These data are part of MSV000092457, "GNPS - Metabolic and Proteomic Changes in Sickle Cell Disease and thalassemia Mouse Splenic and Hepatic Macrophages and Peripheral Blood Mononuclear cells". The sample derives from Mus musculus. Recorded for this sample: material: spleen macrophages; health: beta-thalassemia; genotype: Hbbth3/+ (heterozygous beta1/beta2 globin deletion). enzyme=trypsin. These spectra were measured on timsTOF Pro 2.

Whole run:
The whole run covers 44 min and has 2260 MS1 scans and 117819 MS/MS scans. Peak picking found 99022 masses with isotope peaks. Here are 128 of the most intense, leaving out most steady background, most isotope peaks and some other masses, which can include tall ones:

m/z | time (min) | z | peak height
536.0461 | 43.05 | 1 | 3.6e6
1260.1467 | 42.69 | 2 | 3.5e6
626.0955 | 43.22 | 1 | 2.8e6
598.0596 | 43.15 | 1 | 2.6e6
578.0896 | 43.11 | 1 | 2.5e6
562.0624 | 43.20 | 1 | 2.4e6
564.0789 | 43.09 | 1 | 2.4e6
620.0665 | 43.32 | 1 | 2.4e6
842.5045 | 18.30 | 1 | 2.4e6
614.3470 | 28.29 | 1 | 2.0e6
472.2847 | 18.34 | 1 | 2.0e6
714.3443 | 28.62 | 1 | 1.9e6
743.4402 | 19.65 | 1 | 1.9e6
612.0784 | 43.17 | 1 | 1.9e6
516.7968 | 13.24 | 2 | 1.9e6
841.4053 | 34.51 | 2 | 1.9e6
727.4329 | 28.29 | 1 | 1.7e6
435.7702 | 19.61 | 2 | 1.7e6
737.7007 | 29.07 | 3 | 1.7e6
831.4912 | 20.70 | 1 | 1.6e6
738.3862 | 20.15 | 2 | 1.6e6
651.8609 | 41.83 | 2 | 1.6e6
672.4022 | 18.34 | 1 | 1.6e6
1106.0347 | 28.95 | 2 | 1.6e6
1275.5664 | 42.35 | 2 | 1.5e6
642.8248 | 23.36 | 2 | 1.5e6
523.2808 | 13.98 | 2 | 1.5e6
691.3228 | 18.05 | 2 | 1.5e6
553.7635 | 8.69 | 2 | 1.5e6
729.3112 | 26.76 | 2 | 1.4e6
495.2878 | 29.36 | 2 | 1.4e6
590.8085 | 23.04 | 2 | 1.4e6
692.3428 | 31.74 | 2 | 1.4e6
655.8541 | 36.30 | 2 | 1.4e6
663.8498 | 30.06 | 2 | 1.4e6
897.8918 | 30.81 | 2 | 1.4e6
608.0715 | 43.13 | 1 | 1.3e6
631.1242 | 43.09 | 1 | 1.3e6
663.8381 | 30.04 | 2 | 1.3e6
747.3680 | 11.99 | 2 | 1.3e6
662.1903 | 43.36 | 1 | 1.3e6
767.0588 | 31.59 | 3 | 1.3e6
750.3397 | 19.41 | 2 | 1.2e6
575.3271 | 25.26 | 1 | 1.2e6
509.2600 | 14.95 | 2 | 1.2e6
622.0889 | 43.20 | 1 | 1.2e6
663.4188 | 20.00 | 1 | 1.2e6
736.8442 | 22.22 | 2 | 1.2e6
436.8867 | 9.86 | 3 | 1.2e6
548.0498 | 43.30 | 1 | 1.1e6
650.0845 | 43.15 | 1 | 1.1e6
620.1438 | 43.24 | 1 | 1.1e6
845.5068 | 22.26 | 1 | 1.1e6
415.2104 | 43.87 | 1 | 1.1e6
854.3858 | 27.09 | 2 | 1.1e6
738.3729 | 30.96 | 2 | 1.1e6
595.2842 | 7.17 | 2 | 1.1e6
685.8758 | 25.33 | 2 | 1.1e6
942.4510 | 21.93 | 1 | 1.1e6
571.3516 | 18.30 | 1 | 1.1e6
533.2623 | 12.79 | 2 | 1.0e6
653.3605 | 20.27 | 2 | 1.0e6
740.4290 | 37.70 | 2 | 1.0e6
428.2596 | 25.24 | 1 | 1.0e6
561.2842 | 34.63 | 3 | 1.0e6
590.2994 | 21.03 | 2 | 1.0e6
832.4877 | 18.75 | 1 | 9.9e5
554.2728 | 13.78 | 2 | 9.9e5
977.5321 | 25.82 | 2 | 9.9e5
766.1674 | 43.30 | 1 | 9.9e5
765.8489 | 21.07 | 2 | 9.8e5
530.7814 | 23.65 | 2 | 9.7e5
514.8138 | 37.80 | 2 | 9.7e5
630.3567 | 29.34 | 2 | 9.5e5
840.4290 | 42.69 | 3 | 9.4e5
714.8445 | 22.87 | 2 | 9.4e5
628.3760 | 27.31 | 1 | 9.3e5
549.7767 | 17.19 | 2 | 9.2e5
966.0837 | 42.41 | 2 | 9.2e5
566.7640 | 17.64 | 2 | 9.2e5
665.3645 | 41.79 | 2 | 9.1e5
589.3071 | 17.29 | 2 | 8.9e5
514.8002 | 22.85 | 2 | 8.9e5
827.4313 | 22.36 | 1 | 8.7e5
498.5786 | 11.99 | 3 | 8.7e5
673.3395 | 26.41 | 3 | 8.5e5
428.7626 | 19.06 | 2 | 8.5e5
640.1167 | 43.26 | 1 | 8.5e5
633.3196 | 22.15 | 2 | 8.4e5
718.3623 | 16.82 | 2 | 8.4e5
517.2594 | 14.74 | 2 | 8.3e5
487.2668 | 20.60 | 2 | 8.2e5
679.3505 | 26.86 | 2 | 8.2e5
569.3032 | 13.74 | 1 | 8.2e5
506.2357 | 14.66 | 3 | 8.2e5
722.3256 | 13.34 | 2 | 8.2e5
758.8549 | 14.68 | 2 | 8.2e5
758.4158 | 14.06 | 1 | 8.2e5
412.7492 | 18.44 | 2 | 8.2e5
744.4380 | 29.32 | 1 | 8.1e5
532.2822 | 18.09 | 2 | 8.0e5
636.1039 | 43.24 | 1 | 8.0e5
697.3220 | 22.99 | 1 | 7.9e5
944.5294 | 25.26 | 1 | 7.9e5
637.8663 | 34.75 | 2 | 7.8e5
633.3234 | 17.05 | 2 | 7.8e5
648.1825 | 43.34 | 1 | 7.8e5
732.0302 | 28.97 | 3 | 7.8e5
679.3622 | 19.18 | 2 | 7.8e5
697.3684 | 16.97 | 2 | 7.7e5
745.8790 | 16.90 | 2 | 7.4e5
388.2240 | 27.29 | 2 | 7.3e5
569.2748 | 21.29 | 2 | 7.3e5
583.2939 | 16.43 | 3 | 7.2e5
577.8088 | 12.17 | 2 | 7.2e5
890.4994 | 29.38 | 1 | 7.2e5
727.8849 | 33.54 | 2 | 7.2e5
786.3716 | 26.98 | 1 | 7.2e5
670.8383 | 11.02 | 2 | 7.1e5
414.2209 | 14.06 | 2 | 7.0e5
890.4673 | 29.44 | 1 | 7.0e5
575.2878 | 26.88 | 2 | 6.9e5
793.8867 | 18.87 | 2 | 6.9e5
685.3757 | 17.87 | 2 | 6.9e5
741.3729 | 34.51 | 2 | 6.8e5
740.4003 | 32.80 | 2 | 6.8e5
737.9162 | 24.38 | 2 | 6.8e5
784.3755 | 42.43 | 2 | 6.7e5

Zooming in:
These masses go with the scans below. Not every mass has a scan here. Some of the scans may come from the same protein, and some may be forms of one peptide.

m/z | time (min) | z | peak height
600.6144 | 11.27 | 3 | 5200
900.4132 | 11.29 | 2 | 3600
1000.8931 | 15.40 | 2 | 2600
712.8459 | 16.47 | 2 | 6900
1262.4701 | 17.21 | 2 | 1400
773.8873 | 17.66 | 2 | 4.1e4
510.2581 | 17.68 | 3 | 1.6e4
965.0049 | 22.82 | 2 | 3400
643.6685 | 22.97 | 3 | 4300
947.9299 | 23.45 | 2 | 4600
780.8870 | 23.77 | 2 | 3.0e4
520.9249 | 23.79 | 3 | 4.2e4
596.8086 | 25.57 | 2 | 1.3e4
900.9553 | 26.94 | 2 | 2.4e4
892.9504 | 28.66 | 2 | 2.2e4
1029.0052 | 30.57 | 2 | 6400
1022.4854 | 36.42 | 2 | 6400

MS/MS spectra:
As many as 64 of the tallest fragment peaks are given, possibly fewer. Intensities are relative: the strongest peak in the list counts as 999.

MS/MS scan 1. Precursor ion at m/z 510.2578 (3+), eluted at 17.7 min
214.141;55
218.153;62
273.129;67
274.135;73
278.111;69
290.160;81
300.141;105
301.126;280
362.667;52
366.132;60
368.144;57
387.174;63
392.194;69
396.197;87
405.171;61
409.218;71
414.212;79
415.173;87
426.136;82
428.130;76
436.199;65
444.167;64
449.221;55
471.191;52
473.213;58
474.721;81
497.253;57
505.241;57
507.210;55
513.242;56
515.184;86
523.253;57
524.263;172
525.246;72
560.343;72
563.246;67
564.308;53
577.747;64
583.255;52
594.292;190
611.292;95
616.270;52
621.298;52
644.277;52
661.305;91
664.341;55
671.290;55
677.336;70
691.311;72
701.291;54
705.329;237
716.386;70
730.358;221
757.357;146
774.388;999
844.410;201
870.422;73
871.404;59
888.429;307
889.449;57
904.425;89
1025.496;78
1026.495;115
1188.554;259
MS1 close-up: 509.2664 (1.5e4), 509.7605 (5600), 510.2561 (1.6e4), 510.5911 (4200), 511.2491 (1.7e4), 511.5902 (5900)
Sequences that fit:
* VQIYHNPT[-18.0106]ANSFR: probable, 90%
Protein: Vasodilator-stimulated phosphoprotein (Vasp, P70460)
Peak labels:
214.141;55 ?
218.153;62 ?
273.129;67 ?
274.135;73 ?
278.111;69 ?
290.160;81 ?
300.141;105 ?
301.126;280 ?
362.667;52 ?
366.132;60 ?
368.144;57 ?
387.174;63 ?
392.194;69 y3-NH3
396.197;87 ?
405.171;61 ?
409.218;71 y3
414.212;79 IYH internal
415.173;87 YHN internal
426.136;82 ?
428.130;76 ?
436.199;65 y8-NH3^2
444.167;64 ?
449.221;55 ?
471.191;52 ?
473.213;58 ?
474.721;81 ?
497.253;57 ?
505.241;57 ?
507.210;55 ?
513.242;56 y9^2
515.184;86 ?
523.253;57 ?
524.263;172 ?
525.246;72 ?
560.343;72 ?
563.246;67 ?
564.308;53 ?
577.747;64 ?
583.255;52 ?
594.292;190 y5
611.292;95 ?
616.270;52 ?
621.298;52 ?
644.277;52 ?
661.305;91 ?
664.341;55 ?
671.290;55 ?
677.336;70 y6
691.311;72 ?
701.291;54 ?
705.329;237 ?
716.386;70 ?
730.358;221 ?
757.357;146 y7-NH3
774.388;999 y7
844.410;201 ?
870.422;73 y8-H2O
871.404;59 y8-NH3
888.429;307 y8
889.449;57 ?
904.425;89 ?
1025.496;78 y9
1026.495;115 ?
1188.554;259 y10

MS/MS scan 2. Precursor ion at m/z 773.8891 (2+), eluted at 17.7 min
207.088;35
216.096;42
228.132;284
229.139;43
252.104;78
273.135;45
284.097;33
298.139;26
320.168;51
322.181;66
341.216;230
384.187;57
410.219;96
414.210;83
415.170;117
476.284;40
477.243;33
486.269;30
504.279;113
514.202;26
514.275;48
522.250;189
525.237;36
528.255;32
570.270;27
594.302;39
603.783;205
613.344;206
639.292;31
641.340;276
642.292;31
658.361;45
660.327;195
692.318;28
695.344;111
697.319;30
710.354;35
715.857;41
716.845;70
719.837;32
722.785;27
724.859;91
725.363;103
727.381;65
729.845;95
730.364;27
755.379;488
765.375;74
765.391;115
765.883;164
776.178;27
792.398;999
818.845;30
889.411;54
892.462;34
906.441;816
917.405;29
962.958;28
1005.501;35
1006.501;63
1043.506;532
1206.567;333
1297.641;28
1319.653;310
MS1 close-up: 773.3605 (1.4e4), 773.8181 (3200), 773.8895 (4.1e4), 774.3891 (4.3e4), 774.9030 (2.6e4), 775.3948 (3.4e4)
Against scan 1, the neutral mass is about 18.01 Da heavier. Recurring here: scan 1's y5. Shifted by that mass, divided by the ion's charge: scan 1's y6 to 695.344, y7 to 792.398, y8 to 906.441, y9 to 1043.506, y9^2 to 522.250.
Sequences that fit:
* VQIYHNPTANSFR: secure, 99%
Protein: Vasodilator-stimulated phosphoprotein (Vasp, P70460)
Peak labels:
207.088;35 ?
216.096;42 ?
228.132;284 b2
229.139;43 ?
252.104;78 ?
273.135;45 ?
284.097;33 ?
298.139;26 ?
320.168;51 ?
322.181;66 ?
341.216;230 b3
384.187;57 NPTA internal
410.219;96 ?
414.210;83 IYH internal
415.170;117 YHN internal
476.284;40 a4
477.243;33 b8^2
486.269;30 b4-H2O
504.279;113 b4
514.202;26 ?
514.275;48 ?
522.250;189 y9^2
525.237;36 ?
528.255;32 IYHN internal
570.270;27 ?
594.302;39 y5
603.783;205 y10^2
613.344;206 a5
639.292;31 ?
641.340;276 b5
642.292;31 ?
658.361;45 ?
660.327;195 y11^2
692.318;28 ?
695.344;111 y6
697.319;30 ?
710.354;35 ?
715.857;41 ?
716.845;70 ?
719.837;32 ?
722.785;27 ?
724.859;91 ?
725.363;103 ?
727.381;65 ?
729.845;95 ?
730.364;27 ?
755.379;488 b6
765.375;74 parent-NH3^2
765.391;115 ?
765.883;164 ?
776.178;27 ?
792.398;999 y7
818.845;30 ?
889.411;54 y8-NH3
892.462;34 ?
906.441;816 y8
917.405;29 ?
962.958;28 ?
1005.501;35 ?
1006.501;63 b9-H2O
1043.506;532 y9
1206.567;333 y10
1297.641;28 ?
1319.653;310 y11

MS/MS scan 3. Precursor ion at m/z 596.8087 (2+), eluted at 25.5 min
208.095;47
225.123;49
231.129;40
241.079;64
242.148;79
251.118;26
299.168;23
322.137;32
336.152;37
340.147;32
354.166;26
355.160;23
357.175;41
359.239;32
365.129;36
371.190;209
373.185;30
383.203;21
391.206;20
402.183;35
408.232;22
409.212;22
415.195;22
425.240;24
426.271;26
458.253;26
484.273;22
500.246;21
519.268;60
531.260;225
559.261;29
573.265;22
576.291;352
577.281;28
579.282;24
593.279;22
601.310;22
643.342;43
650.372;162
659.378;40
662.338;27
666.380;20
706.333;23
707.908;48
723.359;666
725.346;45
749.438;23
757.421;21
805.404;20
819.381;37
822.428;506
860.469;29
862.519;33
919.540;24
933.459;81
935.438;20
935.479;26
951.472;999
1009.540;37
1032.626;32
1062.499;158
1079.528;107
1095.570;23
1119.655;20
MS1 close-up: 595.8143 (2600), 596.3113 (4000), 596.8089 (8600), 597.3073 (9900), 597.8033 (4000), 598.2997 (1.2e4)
Sequences that fit:
* LQEVFGC[+57.0215]AIR: secure, 99%
Protein: Arginine--tRNA ligase, cytoplasmic (Rars1, Q9D0I9)
Peak labels:
208.095;47 ?
225.123;49 b2-NH3
231.129;40 ?
241.079;64 ?
242.148;79 b2
251.118;26 ?
299.168;23 ?
322.137;32 ?
336.152;37 ?
340.147;32 ?
354.166;26 b3-NH3
355.160;23 ?
357.175;41 QEV internal
359.239;32 y3
365.129;36 FGC[+57.0215] internal
371.190;209 b3
373.185;30 ?
383.203;21 ?
391.206;20 ?
402.183;35 ?
408.232;22 ?
409.212;22 ?
415.195;22 ?
425.240;24 ?
426.271;26 ?
458.253;26 ?
484.273;22 ?
500.246;21 ?
519.268;60 y4
531.260;225 y9-H2O^2
559.261;29 y5-NH3
573.265;22 ?
576.291;352 y5
577.281;28 ?
579.282;24 ?
593.279;22 ?
601.310;22 ?
643.342;43 ?
650.372;162 ?
659.378;40 ?
662.338;27 ?
666.380;20 ?
706.333;23 y6-NH3
707.908;48 ?
723.359;666 y6
725.346;45 ?
749.438;23 ?
757.421;21 ?
805.404;20 y7-NH3
819.381;37 ?
822.428;506 y7
860.469;29 ?
862.519;33 ?
919.540;24 ?
933.459;81 y8-H2O
935.438;20 ?
935.479;26 ?
951.472;999 y8
1009.540;37 ?
1032.626;32 ?
1062.499;158 y9-NH3
1079.528;107 y9
1095.570;23 ?
1119.655;20 ?

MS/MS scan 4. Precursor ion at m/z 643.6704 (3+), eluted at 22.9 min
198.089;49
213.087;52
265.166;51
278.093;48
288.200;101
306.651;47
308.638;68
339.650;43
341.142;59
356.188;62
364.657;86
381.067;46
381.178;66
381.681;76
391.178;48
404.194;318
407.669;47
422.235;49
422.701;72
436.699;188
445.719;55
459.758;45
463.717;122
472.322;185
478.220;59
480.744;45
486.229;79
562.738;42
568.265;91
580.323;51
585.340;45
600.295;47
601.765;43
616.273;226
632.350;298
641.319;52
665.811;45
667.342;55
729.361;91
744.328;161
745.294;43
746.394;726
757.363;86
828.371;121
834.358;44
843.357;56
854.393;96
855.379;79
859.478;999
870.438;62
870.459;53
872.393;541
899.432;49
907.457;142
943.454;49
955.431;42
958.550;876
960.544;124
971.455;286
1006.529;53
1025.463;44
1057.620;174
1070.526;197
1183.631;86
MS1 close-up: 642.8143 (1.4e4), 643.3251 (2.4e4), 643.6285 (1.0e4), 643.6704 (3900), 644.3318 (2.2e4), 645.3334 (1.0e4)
Sequences that fit:
* KM[+15.9949]QPDQQVVINC[+57.0215]AIIR: secure, 99%
Protein: Vasodilator-stimulated phosphoprotein (Vasp, P70460)
Peak labels:
198.089;49 ?
213.087;52 PD internal
265.166;51 ?
278.093;48 ?
288.200;101 y2
306.651;47 ?
308.638;68 b5^2
339.650;43 ?
341.142;59 QPD internal
356.188;62 QQV internal
364.657;86 ?
381.067;46 ?
381.178;66 ?
381.681;76 ?
391.178;48 ?
404.194;318 b3
407.669;47 ?
422.235;49 ?
422.701;72 ?
436.699;188 b7^2
445.719;55 ?
459.758;45 ?
463.717;122 ?
472.322;185 y4
478.220;59 ?
480.744;45 ?
486.229;79 b8^2
562.738;42 ?
568.265;91 ?
580.323;51 ?
585.340;45 ?
600.295;47 ?
601.765;43 ?
616.273;226 b5
632.350;298 y5
641.319;52 ?
665.811;45 ?
667.342;55 PDQQVV internal
729.361;91 ?
744.328;161 b6
745.294;43 ?
746.394;726 y6
757.363;86 ?
828.371;121 ?
834.358;44 ?
843.357;56 ?
854.393;96 b7-H2O
855.379;79 b7-NH3
859.478;999 y7
870.438;62 ?
870.459;53 ?
872.393;541 b7
899.432;49 ?
907.457;142 b8-CH4SO
943.454;49 ?
955.431;42 ?
958.550;876 y8
960.544;124 ?
971.455;286 b8
1006.529;53 b9-CH4SO
1025.463;44 ?
1057.620;174 y9
1070.526;197 b9
1183.631;86 b10

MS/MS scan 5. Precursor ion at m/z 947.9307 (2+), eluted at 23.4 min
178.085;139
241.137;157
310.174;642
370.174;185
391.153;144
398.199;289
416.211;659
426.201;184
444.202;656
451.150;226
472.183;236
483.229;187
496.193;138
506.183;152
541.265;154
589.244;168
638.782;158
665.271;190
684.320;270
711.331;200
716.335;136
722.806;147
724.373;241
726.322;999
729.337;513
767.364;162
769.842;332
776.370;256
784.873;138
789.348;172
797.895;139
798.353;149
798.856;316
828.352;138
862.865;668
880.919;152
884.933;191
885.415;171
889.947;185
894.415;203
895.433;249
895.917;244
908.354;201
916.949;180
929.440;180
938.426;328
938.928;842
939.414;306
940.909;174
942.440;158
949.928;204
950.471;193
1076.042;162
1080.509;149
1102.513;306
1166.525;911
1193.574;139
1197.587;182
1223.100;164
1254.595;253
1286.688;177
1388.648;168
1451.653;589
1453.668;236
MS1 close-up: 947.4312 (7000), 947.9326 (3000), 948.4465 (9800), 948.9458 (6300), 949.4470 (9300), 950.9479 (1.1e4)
Sequences that fit:
* GLEGSPSTPTM[+15.9949]NSYFYK: probable, 90%
Protein: Protein VAC14 homolog (Vac14, Q80WQ2)
Peak labels:
178.085;139 ?
241.137;157 ?
310.174;642 y2
370.174;185 ?
391.153;144 ?
398.199;289 ?
416.211;659 a5
426.201;184 b5-H2O
444.202;656 b5
451.150;226 ?
472.183;236 ?
483.229;187 ?
496.193;138 ?
506.183;152 ?
541.265;154 b6
589.244;168 ?
638.782;158 ?
665.271;190 ?
684.320;270 ?
711.331;200 b8-H2O
716.335;136 ?
722.806;147 ?
724.373;241 ?
726.322;999 y12^2
729.337;513 b8
767.364;162 ?
769.842;332 y13^2
776.370;256 ?
784.873;138 ?
789.348;172 y14-H2O^2
797.895;139 ?
798.353;149 y14^2
798.856;316 ?
828.352;138 ?
862.865;668 y15^2
880.919;152 ?
884.933;191 ?
885.415;171 ?
889.947;185 ?
894.415;203 ?
895.433;249 ?
895.917;244 ?
908.354;201 ?
916.949;180 ?
929.440;180 ?
938.426;328 ?
938.928;842 parent-H2O^2
939.414;306 parent-NH3^2
940.909;174 ?
942.440;158 ?
949.928;204 ?
950.471;193 ?
1076.042;162 ?
1080.509;149 ?
1102.513;306 y9-CH4SO
1166.525;911 y9
1193.574;139 ?
1197.587;182 ?
1223.100;164 ?
1254.595;253 ?
1286.688;177 ?
1388.648;168 ?
1451.653;589 y12
1453.668;236 ?

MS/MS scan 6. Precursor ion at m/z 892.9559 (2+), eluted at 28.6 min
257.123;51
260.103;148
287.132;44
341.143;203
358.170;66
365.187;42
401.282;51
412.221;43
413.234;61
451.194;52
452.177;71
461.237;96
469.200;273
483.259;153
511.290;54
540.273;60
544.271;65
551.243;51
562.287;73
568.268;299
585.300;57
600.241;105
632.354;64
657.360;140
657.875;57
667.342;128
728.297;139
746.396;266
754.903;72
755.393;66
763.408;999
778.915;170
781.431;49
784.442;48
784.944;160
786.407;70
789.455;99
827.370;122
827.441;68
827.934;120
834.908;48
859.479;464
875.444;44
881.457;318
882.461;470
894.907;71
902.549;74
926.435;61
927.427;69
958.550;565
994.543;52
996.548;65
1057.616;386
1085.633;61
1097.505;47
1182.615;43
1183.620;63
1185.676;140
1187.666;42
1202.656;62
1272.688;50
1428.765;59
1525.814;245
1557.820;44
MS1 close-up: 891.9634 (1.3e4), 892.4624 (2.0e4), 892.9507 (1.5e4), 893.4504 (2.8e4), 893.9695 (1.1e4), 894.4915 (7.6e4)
Relative to scan 4, the neutral mass is about 144.09 Da lighter. Shared peaks include scan 4's y5, y6, y7, y8 and y9. Moved by the same mass: that scan's b3 to 260.103 (b2 here), b6 to 600.241 (b5 here), b7 to 728.297 (b6 here), b8 to 827.370 (b7 here), b9 to 926.435 (b8 here).
Sequences that fit:
* MQPDQQVVINC[+57.0215]AIIR: secure, 99%
Protein: Vasodilator-stimulated phosphoprotein (Vasp, P70460)
Peak labels:
257.123;51 QQ internal
260.103;148 b2
287.132;44 ?
341.143;203 QPD internal
358.170;66 ?
365.187;42 ?
401.282;51 y3
412.221;43 ?
413.234;61 ?
451.194;52 ?
452.177;71 ?
461.237;96 ?
469.200;273 QPDQ internal
483.259;153 ?
511.290;54 ?
540.273;60 ?
544.271;65 ?
551.243;51 ?
562.287;73 ?
568.268;299 PDQQV internal
585.300;57 ?
600.241;105 b5
632.354;64 y5
657.360;140 y11^2
657.875;57 ?
667.342;128 PDQQVV internal
728.297;139 b6
746.396;266 y6
754.903;72 y13-NH3^2
755.393;66 ?
763.408;999 y13^2
778.915;170 ?
781.431;49 ?
784.442;48 ?
784.944;160 ?
786.407;70 ?
789.455;99 ?
827.370;122 b7
827.441;68 y14^2
827.934;120 ?
834.908;48 ?
859.479;464 y7
875.444;44 ?
881.457;318 ?
882.461;470 ?
894.907;71 ?
902.549;74 ?
926.435;61 b8
927.427;69 ?
958.550;565 y8
994.543;52 ?
996.548;65 ?
1057.616;386 y9
1085.633;61 ?
1097.505;47 ?
1182.615;43 ?
1183.620;63 ?
1185.676;140 y10
1187.666;42 ?
1202.656;62 ?
1272.688;50 ?
1428.765;59 y12
1525.814;245 y13
1557.820;44 ?

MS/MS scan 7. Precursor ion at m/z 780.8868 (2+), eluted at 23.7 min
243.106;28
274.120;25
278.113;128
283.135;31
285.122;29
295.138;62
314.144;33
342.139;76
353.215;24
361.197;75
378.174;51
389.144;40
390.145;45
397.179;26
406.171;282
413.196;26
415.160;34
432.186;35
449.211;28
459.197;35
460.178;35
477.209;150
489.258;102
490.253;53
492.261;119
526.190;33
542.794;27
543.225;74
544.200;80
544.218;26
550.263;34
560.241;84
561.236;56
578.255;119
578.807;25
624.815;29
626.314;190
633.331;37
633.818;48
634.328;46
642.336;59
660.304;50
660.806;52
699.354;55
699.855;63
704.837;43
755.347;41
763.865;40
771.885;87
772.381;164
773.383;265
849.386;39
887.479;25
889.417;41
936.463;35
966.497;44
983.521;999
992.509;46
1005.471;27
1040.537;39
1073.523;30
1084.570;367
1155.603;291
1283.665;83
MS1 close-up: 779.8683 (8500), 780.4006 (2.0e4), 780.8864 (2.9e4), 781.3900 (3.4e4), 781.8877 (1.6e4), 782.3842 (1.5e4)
Sequences that fit:
* YNQATPIFHQWR: secure, 99%
Protein: Vasodilator-stimulated phosphoprotein (Vasp, P70460)
Peak labels:
243.106;28 ?
274.120;25 ?
278.113;128 b2
283.135;31 ?
285.122;29 ?
295.138;62 ?
314.144;33 NQA internal
342.139;76 ?
353.215;24 ?
361.197;75 y2
378.174;51 a3
389.144;40 b3-NH3
390.145;45 ?
397.179;26 ?
406.171;282 b3
413.196;26 ?
415.160;34 ?
432.186;35 ?
449.211;28 a4
459.197;35 b4-H2O
460.178;35 b4-NH3
477.209;150 b4
489.258;102 y3
490.253;53 ?
492.261;119 y7^2
526.190;33 ?
542.794;27 y8^2
543.225;74 ?
544.200;80 ?
544.218;26 ?
550.263;34 a5
560.241;84 b5-H2O
561.236;56 b5-NH3
578.255;119 b5
578.807;25 ?
624.815;29 ?
626.314;190 y4
633.331;37 y10-H2O^2
633.818;48 y10-NH3^2
634.328;46 ?
642.336;59 y10^2
660.304;50 ?
660.806;52 ?
699.354;55 y11^2
699.855;63 y11^2+i
704.837;43 ?
755.347;41 ?
763.865;40 ?
771.885;87 parent-H2O^2
772.381;164 parent-NH3^2
773.383;265 y5
849.386;39 ?
887.479;25 ?
889.417;41 ?
936.463;35 ?
966.497;44 y7-NH3
983.521;999 y7
992.509;46 ?
1005.471;27 ?
1040.537;39 ?
1073.523;30 ?
1084.570;367 y8
1155.603;291 y9
1283.665;83 y10

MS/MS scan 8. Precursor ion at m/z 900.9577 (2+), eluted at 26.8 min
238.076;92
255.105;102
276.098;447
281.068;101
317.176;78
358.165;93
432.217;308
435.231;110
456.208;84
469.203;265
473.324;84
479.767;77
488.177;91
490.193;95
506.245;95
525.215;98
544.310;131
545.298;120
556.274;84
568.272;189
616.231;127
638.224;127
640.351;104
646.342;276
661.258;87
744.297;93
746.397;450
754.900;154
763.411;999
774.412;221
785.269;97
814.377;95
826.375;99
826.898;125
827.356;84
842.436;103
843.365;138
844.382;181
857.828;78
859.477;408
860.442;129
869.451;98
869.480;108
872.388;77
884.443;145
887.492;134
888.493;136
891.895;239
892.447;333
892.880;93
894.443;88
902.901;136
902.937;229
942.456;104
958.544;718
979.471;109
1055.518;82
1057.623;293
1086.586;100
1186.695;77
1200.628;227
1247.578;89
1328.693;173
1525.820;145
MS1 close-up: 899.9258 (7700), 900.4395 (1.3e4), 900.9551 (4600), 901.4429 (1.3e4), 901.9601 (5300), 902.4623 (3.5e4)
Relative to scan 6, the neutral mass is about 16.00 Da heavier. Recurring here: that scan's y6, y7, y8, y9, y13 and y13^2. Moved by the same mass: scan 6's b5 to 616.231, b6 to 744.297, b7 to 843.365.
Sequences that fit:
* M[+15.9949]QPDQQVVINC[+57.0215]AIIR: secure, 99%
Protein: Vasodilator-stimulated phosphoprotein (Vasp, P70460)
Peak labels:
238.076;92 ?
255.105;102 ?
276.098;447 b2
281.068;101 ?
317.176;78 ?
358.165;93 ?
432.217;308 ?
435.231;110 ?
456.208;84 ?
469.203;265 QPDQ internal
473.324;84 ?
479.767;77 ?
488.177;91 b4
490.193;95 ?
506.245;95 ?
525.215;98 ?
544.310;131 ?
545.298;120 ?
556.274;84 ?
568.272;189 PDQQV internal
616.231;127 b5
638.224;127 ?
640.351;104 ?
646.342;276 ?
661.258;87 ?
744.297;93 b6
746.397;450 y6
754.900;154 y13-NH3^2
763.411;999 y13^2
774.412;221 ?
785.269;97 ?
814.377;95 ?
826.375;99 ?
826.898;125 ?
827.356;84 ?
842.436;103 ?
843.365;138 b7
844.382;181 ?
857.828;78 ?
859.477;408 y7
860.442;129 ?
869.451;98 ?
869.480;108 ?
872.388;77 ?
884.443;145 ?
887.492;134 ?
888.493;136 ?
891.895;239 ?
892.447;333 parent-NH3^2
892.880;93 ?
894.443;88 ?
902.901;136 ?
902.937;229 ?
942.456;104 ?
958.544;718 y8
979.471;109 ?
1055.518;82 b9
1057.623;293 y9
1086.586;100 ?
1186.695;77 ?
1200.628;227 ?
1247.578;89 ?
1328.693;173 ?
1525.820;145 y13
Probable second peptide in the scan: EGSSLQNQALQTLQER (2+, m/z 901.46): 432.217 [y3], 774.412 [y6], 844.382 [b8], 887.492 [y7], 1086.586 [y9], 1200.628 [y10], 1328.693 [y11]

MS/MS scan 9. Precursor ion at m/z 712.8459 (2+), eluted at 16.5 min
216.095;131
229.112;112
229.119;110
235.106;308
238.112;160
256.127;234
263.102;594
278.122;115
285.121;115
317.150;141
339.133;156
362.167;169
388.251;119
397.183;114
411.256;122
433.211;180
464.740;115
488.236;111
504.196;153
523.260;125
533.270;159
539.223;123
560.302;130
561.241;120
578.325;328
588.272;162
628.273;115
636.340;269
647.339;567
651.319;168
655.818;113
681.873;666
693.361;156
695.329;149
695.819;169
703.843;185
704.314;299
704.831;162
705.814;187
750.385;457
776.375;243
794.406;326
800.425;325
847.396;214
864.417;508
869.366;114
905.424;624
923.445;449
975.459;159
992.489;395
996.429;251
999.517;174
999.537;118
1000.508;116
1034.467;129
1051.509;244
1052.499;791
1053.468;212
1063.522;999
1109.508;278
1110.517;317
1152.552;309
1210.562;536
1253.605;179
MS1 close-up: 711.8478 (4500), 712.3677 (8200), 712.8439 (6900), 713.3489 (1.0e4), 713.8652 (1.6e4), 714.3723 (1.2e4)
Sequences that fit:
* DFVAQNNTM[+15.9949]QIK: secure, 99%
Protein: Protein VAC14 homolog (Vac14, Q80WQ2)
Peak labels:
216.095;131 ?
229.112;112 ?
229.119;110 ?
235.106;308 a2
238.112;160 ?
256.127;234 ?
263.102;594 b2
278.122;115 ?
285.121;115 ?
317.150;141 ?
339.133;156 ?
362.167;169 b3
388.251;119 y3
397.183;114 ?
411.256;122 ?
433.211;180 b4
464.740;115 ?
488.236;111 y8-NH3^2
504.196;153 ?
523.260;125 y9-H2O^2
533.270;159 ?
539.223;123 ?
560.302;130 ?
561.241;120 ?
578.325;328 ?
588.272;162 ?
628.273;115 ?
636.340;269 y5
647.339;567 ?
651.319;168 ?
655.818;113 ?
681.873;666 ?
693.361;156 ?
695.329;149 ?
695.819;169 ?
703.843;185 parent-H2O^2
704.314;299 ?
704.831;162 ?
705.814;187 ?
750.385;457 y6
776.375;243 ?
794.406;326 ?
800.425;325 y7-CH4SO
847.396;214 y7-NH3
864.417;508 y7
869.366;114 ?
905.424;624 ?
923.445;449 ?
975.459;159 y8-NH3
992.489;395 y8
996.429;251 ?
999.517;174 y9-CH4SO
999.537;118 ?
1000.508;116 ?
1034.467;129 ?
1051.509;244 ?
1052.499;791 ?
1053.468;212 ?
1063.522;999 y9
1109.508;278 ?
1110.517;317 ?
1152.552;309 ?
1210.562;536 ?
1253.605;179 ?
Probable second peptide in the scan: TNTGFEESDGGALK (2+, m/z 713.33): 560.302 [y6], 647.339 [y7], 776.375 [y8], 905.424 [y9], 1109.508 [y11], 1210.562 [y12]

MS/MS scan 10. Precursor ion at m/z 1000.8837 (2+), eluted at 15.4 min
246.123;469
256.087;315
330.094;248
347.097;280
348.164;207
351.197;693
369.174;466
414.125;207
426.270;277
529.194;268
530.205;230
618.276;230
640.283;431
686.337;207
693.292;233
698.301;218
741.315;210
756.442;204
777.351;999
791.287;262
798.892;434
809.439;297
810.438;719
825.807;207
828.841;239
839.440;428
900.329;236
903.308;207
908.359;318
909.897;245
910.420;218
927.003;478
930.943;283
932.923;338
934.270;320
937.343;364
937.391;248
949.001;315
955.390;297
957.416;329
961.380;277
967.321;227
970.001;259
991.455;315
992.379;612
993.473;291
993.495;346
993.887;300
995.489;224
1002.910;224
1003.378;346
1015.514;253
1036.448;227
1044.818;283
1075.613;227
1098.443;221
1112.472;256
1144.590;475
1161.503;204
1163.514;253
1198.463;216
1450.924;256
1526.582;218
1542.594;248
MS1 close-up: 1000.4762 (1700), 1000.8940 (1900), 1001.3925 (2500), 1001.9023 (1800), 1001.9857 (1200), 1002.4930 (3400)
Sequences that fit:
* GEC[+57.0215]LC[+57.0215]GQC[+57.0215]VC[+57.0215]HSSDFGK: probable, 90%
Protein: Integrin beta-3 (Itgb3, O54890)
Peak labels:
246.123;469 ?
256.087;315 ?
330.094;248 ?
347.097;280 b3
348.164;207 ?
351.197;693 y3
369.174;466 ?
414.125;207 ?
426.270;277 ?
529.194;268 ?
530.205;230 ?
618.276;230 ?
640.283;431 y6
686.337;207 ?
693.292;233 ?
698.301;218 ?
741.315;210 ?
756.442;204 ?
777.351;999 y7
791.287;262 ?
798.892;434 ?
809.439;297 ?
810.438;719 ?
825.807;207 b14^2
828.841;239 ?
839.440;428 ?
900.329;236 ?
903.308;207 ?
908.359;318 ?
909.897;245 ?
910.420;218 ?
927.003;478 ?
930.943;283 ?
932.923;338 ?
934.270;320 ?
937.343;364 ?
937.391;248 y8
949.001;315 ?
955.390;297 ?
957.416;329 ?
961.380;277 ?
967.321;227 ?
970.001;259 ?
991.455;315 ?
992.379;612 parent-NH3^2
993.473;291 ?
993.495;346 ?
993.887;300 ?
995.489;224 ?
1002.910;224 ?
1003.378;346 ?
1015.514;253 ?
1036.448;227 y9
1044.818;283 ?
1075.613;227 ?
1098.443;221 ?
1112.472;256 ?
1144.590;475 ?
1161.503;204 ?
1163.514;253 ?
1198.463;216 ?
1450.924;256 ?
1526.582;218 ?
1542.594;248 ?

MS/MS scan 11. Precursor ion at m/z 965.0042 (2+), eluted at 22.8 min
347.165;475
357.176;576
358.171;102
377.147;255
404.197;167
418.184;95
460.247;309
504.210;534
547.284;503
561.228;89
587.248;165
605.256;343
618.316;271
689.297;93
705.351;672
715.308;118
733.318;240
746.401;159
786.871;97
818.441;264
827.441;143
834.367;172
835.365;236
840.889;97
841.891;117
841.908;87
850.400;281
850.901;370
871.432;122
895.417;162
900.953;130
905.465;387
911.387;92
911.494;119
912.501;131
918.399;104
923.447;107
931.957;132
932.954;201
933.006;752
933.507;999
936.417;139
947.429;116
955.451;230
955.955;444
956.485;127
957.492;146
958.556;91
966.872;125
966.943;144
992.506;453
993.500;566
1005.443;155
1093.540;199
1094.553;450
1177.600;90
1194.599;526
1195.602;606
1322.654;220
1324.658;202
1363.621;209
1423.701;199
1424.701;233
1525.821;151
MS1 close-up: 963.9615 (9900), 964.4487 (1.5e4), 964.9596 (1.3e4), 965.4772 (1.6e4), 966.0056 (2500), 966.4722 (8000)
Same neutral mass as scan 4, in a different charge state and at about the same time. The peaks in common include scan 4's b3, y6 and y8.
Sequences that fit:
* KM[+15.9949]QPDQQVVINC[+57.0215]AIIR: probable, 90%
Protein: Vasodilator-stimulated phosphoprotein (Vasp, P70460)
Peak labels:
347.165;475 ?
357.176;576 ?
358.171;102 ?
377.147;255 ?
404.197;167 b3
418.184;95 ?
460.247;309 ?
504.210;534 ?
547.284;503 ?
561.228;89 ?
587.248;165 ?
605.256;343 ?
618.316;271 ?
689.297;93 ?
705.351;672 ?
715.308;118 ?
733.318;240 ?
746.401;159 y6
786.871;97 ?
818.441;264 y14-H2O^2
827.441;143 y14^2
834.367;172 ?
835.365;236 ?
840.889;97 ?
841.891;117 ?
841.908;87 ?
850.400;281 ?
850.901;370 ?
871.432;122 ?
895.417;162 ?
900.953;130 y15^2
905.465;387 ?
911.387;92 ?
911.494;119 ?
912.501;131 ?
918.399;104 ?
923.447;107 ?
931.957;132 ?
932.954;201 ?
933.006;752 parent-CH4SO^2
933.507;999 parent-CH4SO^2+i
936.417;139 ?
947.429;116 ?
955.451;230 ?
955.955;444 ?
956.485;127 parent-NH3^2
957.492;146 ?
958.556;91 y8
966.872;125 ?
966.943;144 ?
992.506;453 ?
993.500;566 ?
1005.443;155 ?
1093.540;199 ?
1094.553;450 ?
1177.600;90 ?
1194.599;526 ?
1195.602;606 ?
1322.654;220 ?
1324.658;202 ?
1363.621;209 ?
1423.701;199 ?
1424.701;233 ?
1525.821;151 y13
Probable second peptide in the scan: DIQM[+15.9949]TQTTSSLSASLGDR (2+, m/z 963.96): 357.176 [b3], 547.284 [y5], 705.351 [y7], 733.318 [b6], 834.367 [b7], 992.506 [y10], 1194.599 [y12], 1322.654 [y13], 1423.701 [y14]

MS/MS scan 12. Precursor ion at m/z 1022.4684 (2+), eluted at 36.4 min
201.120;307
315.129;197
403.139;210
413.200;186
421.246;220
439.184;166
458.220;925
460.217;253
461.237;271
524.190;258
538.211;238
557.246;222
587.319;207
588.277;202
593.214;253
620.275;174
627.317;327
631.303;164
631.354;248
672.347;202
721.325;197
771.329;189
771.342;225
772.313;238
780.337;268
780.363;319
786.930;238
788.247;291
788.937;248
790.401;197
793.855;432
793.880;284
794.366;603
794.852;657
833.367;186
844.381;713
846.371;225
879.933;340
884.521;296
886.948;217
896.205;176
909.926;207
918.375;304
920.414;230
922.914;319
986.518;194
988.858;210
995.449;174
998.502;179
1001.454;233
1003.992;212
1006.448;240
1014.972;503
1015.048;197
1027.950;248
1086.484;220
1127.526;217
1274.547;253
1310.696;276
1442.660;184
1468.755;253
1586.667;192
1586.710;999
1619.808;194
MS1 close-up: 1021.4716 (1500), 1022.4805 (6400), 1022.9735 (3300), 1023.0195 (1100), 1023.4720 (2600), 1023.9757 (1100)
Sequences that fit:
* DLQTPESQNLFC[+57.0215]C[+57.0215]LYR: probable, 90%
Protein: Protein VAC14 homolog (Vac14, Q80WQ2)
Peak labels:
201.120;307 a2
315.129;197 ?
403.139;210 ?
413.200;186 ?
421.246;220 ?
439.184;166 ?
458.220;925 b4
460.217;253 ?
461.237;271 ?
524.190;258 ?
538.211;238 ?
557.246;222 ?
587.319;207 ?
588.277;202 ?
593.214;253 ?
620.275;174 ?
627.317;327 ?
631.303;164 ?
631.354;248 ?
672.347;202 ?
721.325;197 ?
771.329;189 y5
771.342;225 b7
772.313;238 ?
780.337;268 ?
780.363;319 ?
786.930;238 ?
788.247;291 ?
788.937;248 ?
790.401;197 ?
793.855;432 y12^2
793.880;284 ?
794.366;603 ?
794.852;657 ?
833.367;186 ?
844.381;713 y13^2
846.371;225 ?
879.933;340 ?
884.521;296 ?
886.948;217 ?
896.205;176 ?
909.926;207 ?
918.375;304 ?
920.414;230 ?
922.914;319 ?
986.518;194 ?
988.858;210 ?
995.449;174 b9-H2O
998.502;179 ?
1001.454;233 ?
1003.992;212 ?
1006.448;240 ?
1014.972;503 ?
1015.048;197 ?
1027.950;248 ?
1086.484;220 ?
1127.526;217 ?
1274.547;253 ?
1310.696;276 ?
1442.660;184 ?
1468.755;253 ?
1586.667;192 ?
1586.710;999 y12
1619.808;194 ?

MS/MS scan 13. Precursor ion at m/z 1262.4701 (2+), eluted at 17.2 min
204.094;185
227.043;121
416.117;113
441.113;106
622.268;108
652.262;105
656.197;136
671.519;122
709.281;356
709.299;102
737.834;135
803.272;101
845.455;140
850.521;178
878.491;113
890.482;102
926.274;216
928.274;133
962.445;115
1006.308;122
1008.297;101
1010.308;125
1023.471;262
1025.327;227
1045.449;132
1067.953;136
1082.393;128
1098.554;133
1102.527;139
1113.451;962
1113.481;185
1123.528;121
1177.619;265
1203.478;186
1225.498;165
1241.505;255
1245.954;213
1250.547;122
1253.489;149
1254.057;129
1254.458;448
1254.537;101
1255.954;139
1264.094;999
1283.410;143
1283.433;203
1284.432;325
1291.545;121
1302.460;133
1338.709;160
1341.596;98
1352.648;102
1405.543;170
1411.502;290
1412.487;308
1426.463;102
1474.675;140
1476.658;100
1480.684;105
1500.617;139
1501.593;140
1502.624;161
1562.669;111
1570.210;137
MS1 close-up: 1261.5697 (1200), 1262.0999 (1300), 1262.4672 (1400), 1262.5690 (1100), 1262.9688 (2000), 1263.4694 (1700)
Sequences that fit:
* GNC[+57.0215]EC[+57.0215]GSC[+57.0215]VC[+57.0215]VQPGSYGDTC[+57.0215]EK: uncertain, 60%
Protein: Integrin beta-3 (Itgb3, O54890), if the peptide is right
Peak labels:
204.094;185 ?
227.043;121 ?
416.117;113 ?
441.113;106 ?
622.268;108 ?
652.262;105 y5
656.197;136 ?
671.519;122 ?
709.281;356 y6
709.299;102 ?
737.834;135 ?
803.272;101 ?
845.455;140 ?
850.521;178 ?
878.491;113 ?
890.482;102 ?
926.274;216 ?
928.274;133 ?
962.445;115 ?
1006.308;122 b9-H2O
1008.297;101 ?
1010.308;125 ?
1023.471;262 ?
1025.327;227 ?
1045.449;132 ?
1067.953;136 ?
1082.393;128 ?
1098.554;133 ?
1102.527;139 ?
1113.451;962 y10
1113.481;185 ?
1123.528;121 ?
1177.619;265 ?
1203.478;186 ?
1225.498;165 ?
1241.505;255 y11
1245.954;213 ?
1250.547;122 ?
1253.489;149 ?
1254.057;129 ?
1254.458;448 ?
1254.537;101 ?
1255.954;139 ?
1264.094;999 ?
1283.410;143 ?
1283.433;203 b11
1284.432;325 ?
1291.545;121 ?
1302.460;133 ?
1338.709;160 ?
1341.596;98 ?
1352.648;102 ?
1405.543;170 ?
1411.502;290 b12
1412.487;308 ?
1426.463;102 ?
1474.675;140 ?
1476.658;100 ?
1480.684;105 ?
1500.617;139 y13
1501.593;140 ?
1502.624;161 ?
1562.669;111 ?
1570.210;137 ?

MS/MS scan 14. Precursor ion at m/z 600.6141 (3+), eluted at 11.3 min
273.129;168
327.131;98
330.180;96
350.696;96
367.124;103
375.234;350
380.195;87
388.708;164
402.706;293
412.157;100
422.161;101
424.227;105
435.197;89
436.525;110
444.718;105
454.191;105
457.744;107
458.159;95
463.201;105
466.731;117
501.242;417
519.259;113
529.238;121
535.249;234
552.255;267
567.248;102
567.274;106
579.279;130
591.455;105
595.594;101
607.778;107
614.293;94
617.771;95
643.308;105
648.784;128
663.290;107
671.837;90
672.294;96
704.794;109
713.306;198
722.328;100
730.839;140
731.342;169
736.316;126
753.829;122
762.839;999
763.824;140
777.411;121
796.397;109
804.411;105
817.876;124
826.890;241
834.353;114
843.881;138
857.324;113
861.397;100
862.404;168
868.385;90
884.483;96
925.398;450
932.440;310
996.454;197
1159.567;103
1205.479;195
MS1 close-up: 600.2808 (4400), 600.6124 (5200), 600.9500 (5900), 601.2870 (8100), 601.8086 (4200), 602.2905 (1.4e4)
Sequences that fit:
* FKVEYHAGGSTQNSM[+15.9949]K: secure, 99%
Protein: Adenosine kinase (Adk, P55264)
Peak labels:
273.129;168 ?
327.131;98 ?
330.180;96 ?
350.696;96 ?
367.124;103 ?
375.234;350 b3
380.195;87 ?
388.708;164 ?
402.706;293 b6^2
412.157;100 ?
422.161;101 ?
424.227;105 ?
435.197;89 ?
436.525;110 ?
444.718;105 ?
454.191;105 ?
457.744;107 ?
458.159;95 ?
463.201;105 y9^2
466.731;117 b8^2
501.242;417 ?
519.259;113 ?
529.238;121 VEYH internal
535.249;234 ?
552.255;267 ?
567.248;102 y11^2
567.274;106 ?
579.279;130 ?
591.455;105 ?
595.594;101 ?
607.778;107 ?
614.293;94 ?
617.771;95 ?
643.308;105 ?
648.784;128 y12^2
663.290;107 ?
671.837;90 ?
672.294;96 ?
704.794;109 y13-NH3^2
713.306;198 y13^2
722.328;100 ?
730.839;140 y14-CH4SO^2
731.342;169 y14-CH4SO^2+i
736.316;126 ?
753.829;122 y14-H2O^2
762.839;999 y14^2
763.824;140 ?
777.411;121 ?
796.397;109 ?
804.411;105 b6
817.876;124 y15-H2O^2
826.890;241 y15^2
834.353;114 ?
843.881;138 ?
857.324;113 ?
861.397;100 ?
862.404;168 ?
868.385;90 y8
884.483;96 ?
925.398;450 y9
932.440;310 y10-CH4SO
996.454;197 y10
1159.567;103 b11-H2O
1205.479;195 ?

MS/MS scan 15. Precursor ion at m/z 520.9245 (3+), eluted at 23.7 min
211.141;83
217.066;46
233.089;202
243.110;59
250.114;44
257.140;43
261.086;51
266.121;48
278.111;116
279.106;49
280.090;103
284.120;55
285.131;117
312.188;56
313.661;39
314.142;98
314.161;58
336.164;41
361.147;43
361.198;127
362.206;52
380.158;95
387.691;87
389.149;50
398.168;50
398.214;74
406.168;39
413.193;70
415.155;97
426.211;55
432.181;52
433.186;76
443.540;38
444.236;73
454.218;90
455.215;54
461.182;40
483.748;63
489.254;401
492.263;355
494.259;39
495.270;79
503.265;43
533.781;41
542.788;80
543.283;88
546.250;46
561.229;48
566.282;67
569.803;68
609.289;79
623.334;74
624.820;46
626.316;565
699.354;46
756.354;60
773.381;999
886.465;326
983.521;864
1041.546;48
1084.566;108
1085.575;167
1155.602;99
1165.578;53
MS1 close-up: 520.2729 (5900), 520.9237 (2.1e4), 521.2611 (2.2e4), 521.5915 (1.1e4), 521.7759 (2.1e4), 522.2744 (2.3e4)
The same neutral mass as scan 7, in a different charge state and at about the same time. Shared peaks include that scan's y4, y5, y7, y7^2, y8, y8^2, y9 and y11^2.
Sequences that fit:
* YNQATPIFHQWR: secure, 99%
Protein: Vasodilator-stimulated phosphoprotein (Vasp, P70460)
Peak labels:
211.141;83 ?
217.066;46 ?
233.089;202 ?
243.110;59 NQ internal
250.114;44 a2
257.140;43 FH-CO internal
261.086;51 b2-NH3
266.121;48 ?
278.111;116 b2
279.106;49 ?
280.090;103 ?
284.120;55 ?
285.131;117 FH internal
312.188;56 ?
313.661;39 y4^2
314.142;98 ?
314.161;58 ?
336.164;41 ?
361.147;43 ?
361.198;127 y2
362.206;52 ?
380.158;95 ?
387.691;87 ?
389.149;50 b3-NH3
398.168;50 ?
398.214;74 ?
406.168;39 b3
413.193;70 FHQ internal
415.155;97 ?
426.211;55 ?
432.181;52 ?
433.186;76 ?
443.540;38 ?
444.236;73 ?
454.218;90 ?
455.215;54 ?
461.182;40 ?
483.748;63 y7-NH3^2
489.254;401 y3
492.263;355 y7^2
494.259;39 ?
495.270;79 PIFH internal
503.265;43 ?
533.781;41 y8-H2O^2
542.788;80 y8^2
543.283;88 ?
546.250;46 ?
561.229;48 b5-NH3
566.282;67 ?
569.803;68 ?
609.289;79 y4-NH3
623.334;74 ?
624.820;46 ?
626.316;565 y4
699.354;46 y11^2
756.354;60 y5-NH3
773.381;999 y5
886.465;326 y6
983.521;864 y7
1041.546;48 ?
1084.566;108 y8
1085.575;167 ?
1155.602;99 y9
1165.578;53 ?

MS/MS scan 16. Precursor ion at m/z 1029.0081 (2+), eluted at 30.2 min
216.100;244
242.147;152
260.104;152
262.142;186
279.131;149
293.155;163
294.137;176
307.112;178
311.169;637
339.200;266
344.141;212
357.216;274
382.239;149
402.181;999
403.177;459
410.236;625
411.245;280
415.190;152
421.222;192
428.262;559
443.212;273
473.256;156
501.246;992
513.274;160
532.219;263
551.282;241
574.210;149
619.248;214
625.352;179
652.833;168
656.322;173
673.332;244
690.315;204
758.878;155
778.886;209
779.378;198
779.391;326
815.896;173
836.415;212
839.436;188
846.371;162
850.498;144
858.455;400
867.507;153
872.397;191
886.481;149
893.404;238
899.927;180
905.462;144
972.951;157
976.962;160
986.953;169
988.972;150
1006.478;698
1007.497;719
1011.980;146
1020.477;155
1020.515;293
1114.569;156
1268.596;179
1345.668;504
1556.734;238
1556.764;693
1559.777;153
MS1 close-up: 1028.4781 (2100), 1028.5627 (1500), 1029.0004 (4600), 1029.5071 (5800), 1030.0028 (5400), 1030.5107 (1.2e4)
Sequences that fit:
* LQC[+57.0215]VPNPELLQTEDC[+57.0215]LK: probable, 90%
Protein: Protein VAC14 homolog (Vac14, Q80WQ2)
Peak labels:
216.100;244 ?
242.147;152 b2
260.104;152 ?
262.142;186 ?
279.131;149 ?
293.155;163 ?
294.137;176 ?
307.112;178 ?
311.169;637 VPN internal
339.200;266 ?
344.141;212 ?
357.216;274 ?
382.239;149 ?
402.181;999 b3
403.177;459 ?
410.236;625 ?
411.245;280 ?
415.190;152 ?
421.222;192 ?
428.262;559 ?
443.212;273 ?
473.256;156 a4
501.246;992 b4
513.274;160 ?
532.219;263 ?
551.282;241 y9-H2O^2
574.210;149 ?
619.248;214 ?
625.352;179 ?
652.833;168 ?
656.322;173 ?
673.332;244 y11^2
690.315;204 ?
758.878;155 ?
778.886;209 y13^2
779.378;198 ?
779.391;326 y13^2+i
815.896;173 ?
836.415;212 ?
839.436;188 ?
846.371;162 ?
850.498;144 ?
858.455;400 ?
867.507;153 ?
872.397;191 ?
886.481;149 ?
893.404;238 y7
899.927;180 y15-NH3^2
905.462;144 ?
972.951;157 ?
976.962;160 ?
986.953;169 ?
988.972;150 ?
1006.478;698 ?
1007.497;719 ?
1011.980;146 ?
1020.477;155 ?
1020.515;293 ?
1114.569;156 ?
1268.596;179 ?
1345.668;504 y11
1556.734;238 ?
1556.764;693 y13
1559.777;153 ?

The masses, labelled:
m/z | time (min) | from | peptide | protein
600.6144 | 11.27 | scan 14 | FKVEYHAGGSTQNSM[+15.9949]K | Adk
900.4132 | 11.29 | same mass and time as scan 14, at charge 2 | FKVEYHAGGSTQNSM[+15.9949]K | Adk
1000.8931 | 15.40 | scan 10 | GEC[+57.0215]LC[+57.0215]GQC[+57.0215]VC[+57.0215]HSSDFGK | Itgb3
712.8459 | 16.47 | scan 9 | DFVAQNNTM[+15.9949]QIK | Vac14
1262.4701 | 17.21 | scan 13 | GNC[+57.0215]EC[+57.0215]GSC[+57.0215]VC[+57.0215]VQPGSYGDTC[+57.0215]EK (uncertain) | Itgb3, if the peptide is right
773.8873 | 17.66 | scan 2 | VQIYHNPTANSFR | Vasp
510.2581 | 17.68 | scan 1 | VQIYHNPT[-18.0106]ANSFR | Vasp
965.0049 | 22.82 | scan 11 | KM[+15.9949]QPDQQVVINC[+57.0215]AIIR | Vasp
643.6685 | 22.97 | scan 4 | KM[+15.9949]QPDQQVVINC[+57.0215]AIIR | Vasp
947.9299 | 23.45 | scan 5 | GLEGSPSTPTM[+15.9949]NSYFYK | Vac14
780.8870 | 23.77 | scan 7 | YNQATPIFHQWR | Vasp
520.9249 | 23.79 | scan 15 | YNQATPIFHQWR | Vasp
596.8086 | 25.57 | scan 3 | LQEVFGC[+57.0215]AIR | Rars1
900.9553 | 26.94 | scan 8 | M[+15.9949]QPDQQVVINC[+57.0215]AIIR | Vasp
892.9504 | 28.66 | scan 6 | MQPDQQVVINC[+57.0215]AIIR | Vasp
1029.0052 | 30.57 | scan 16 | LQC[+57.0215]VPNPELLQTEDC[+57.0215]LK | Vac14
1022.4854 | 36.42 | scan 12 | DLQTPESQNLFC[+57.0215]C[+57.0215]LYR | Vac14

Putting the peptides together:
- Scans 1, 2, 4, 6, 7, 8, 11 and 15: 4 peptides of Vasodilator-stimulated phosphoprotein (Vasp, P70460). These scans cover residues 36-48, 53-68 and 72-83 of its 375 residues.
- Scans 5, 9, 12 and 16: 4 peptides of Protein VAC14 homolog (Vac14, Q80WQ2). These scans cover residues 39-50, 513-529, 608-623 and 717-733 of its 782 residues.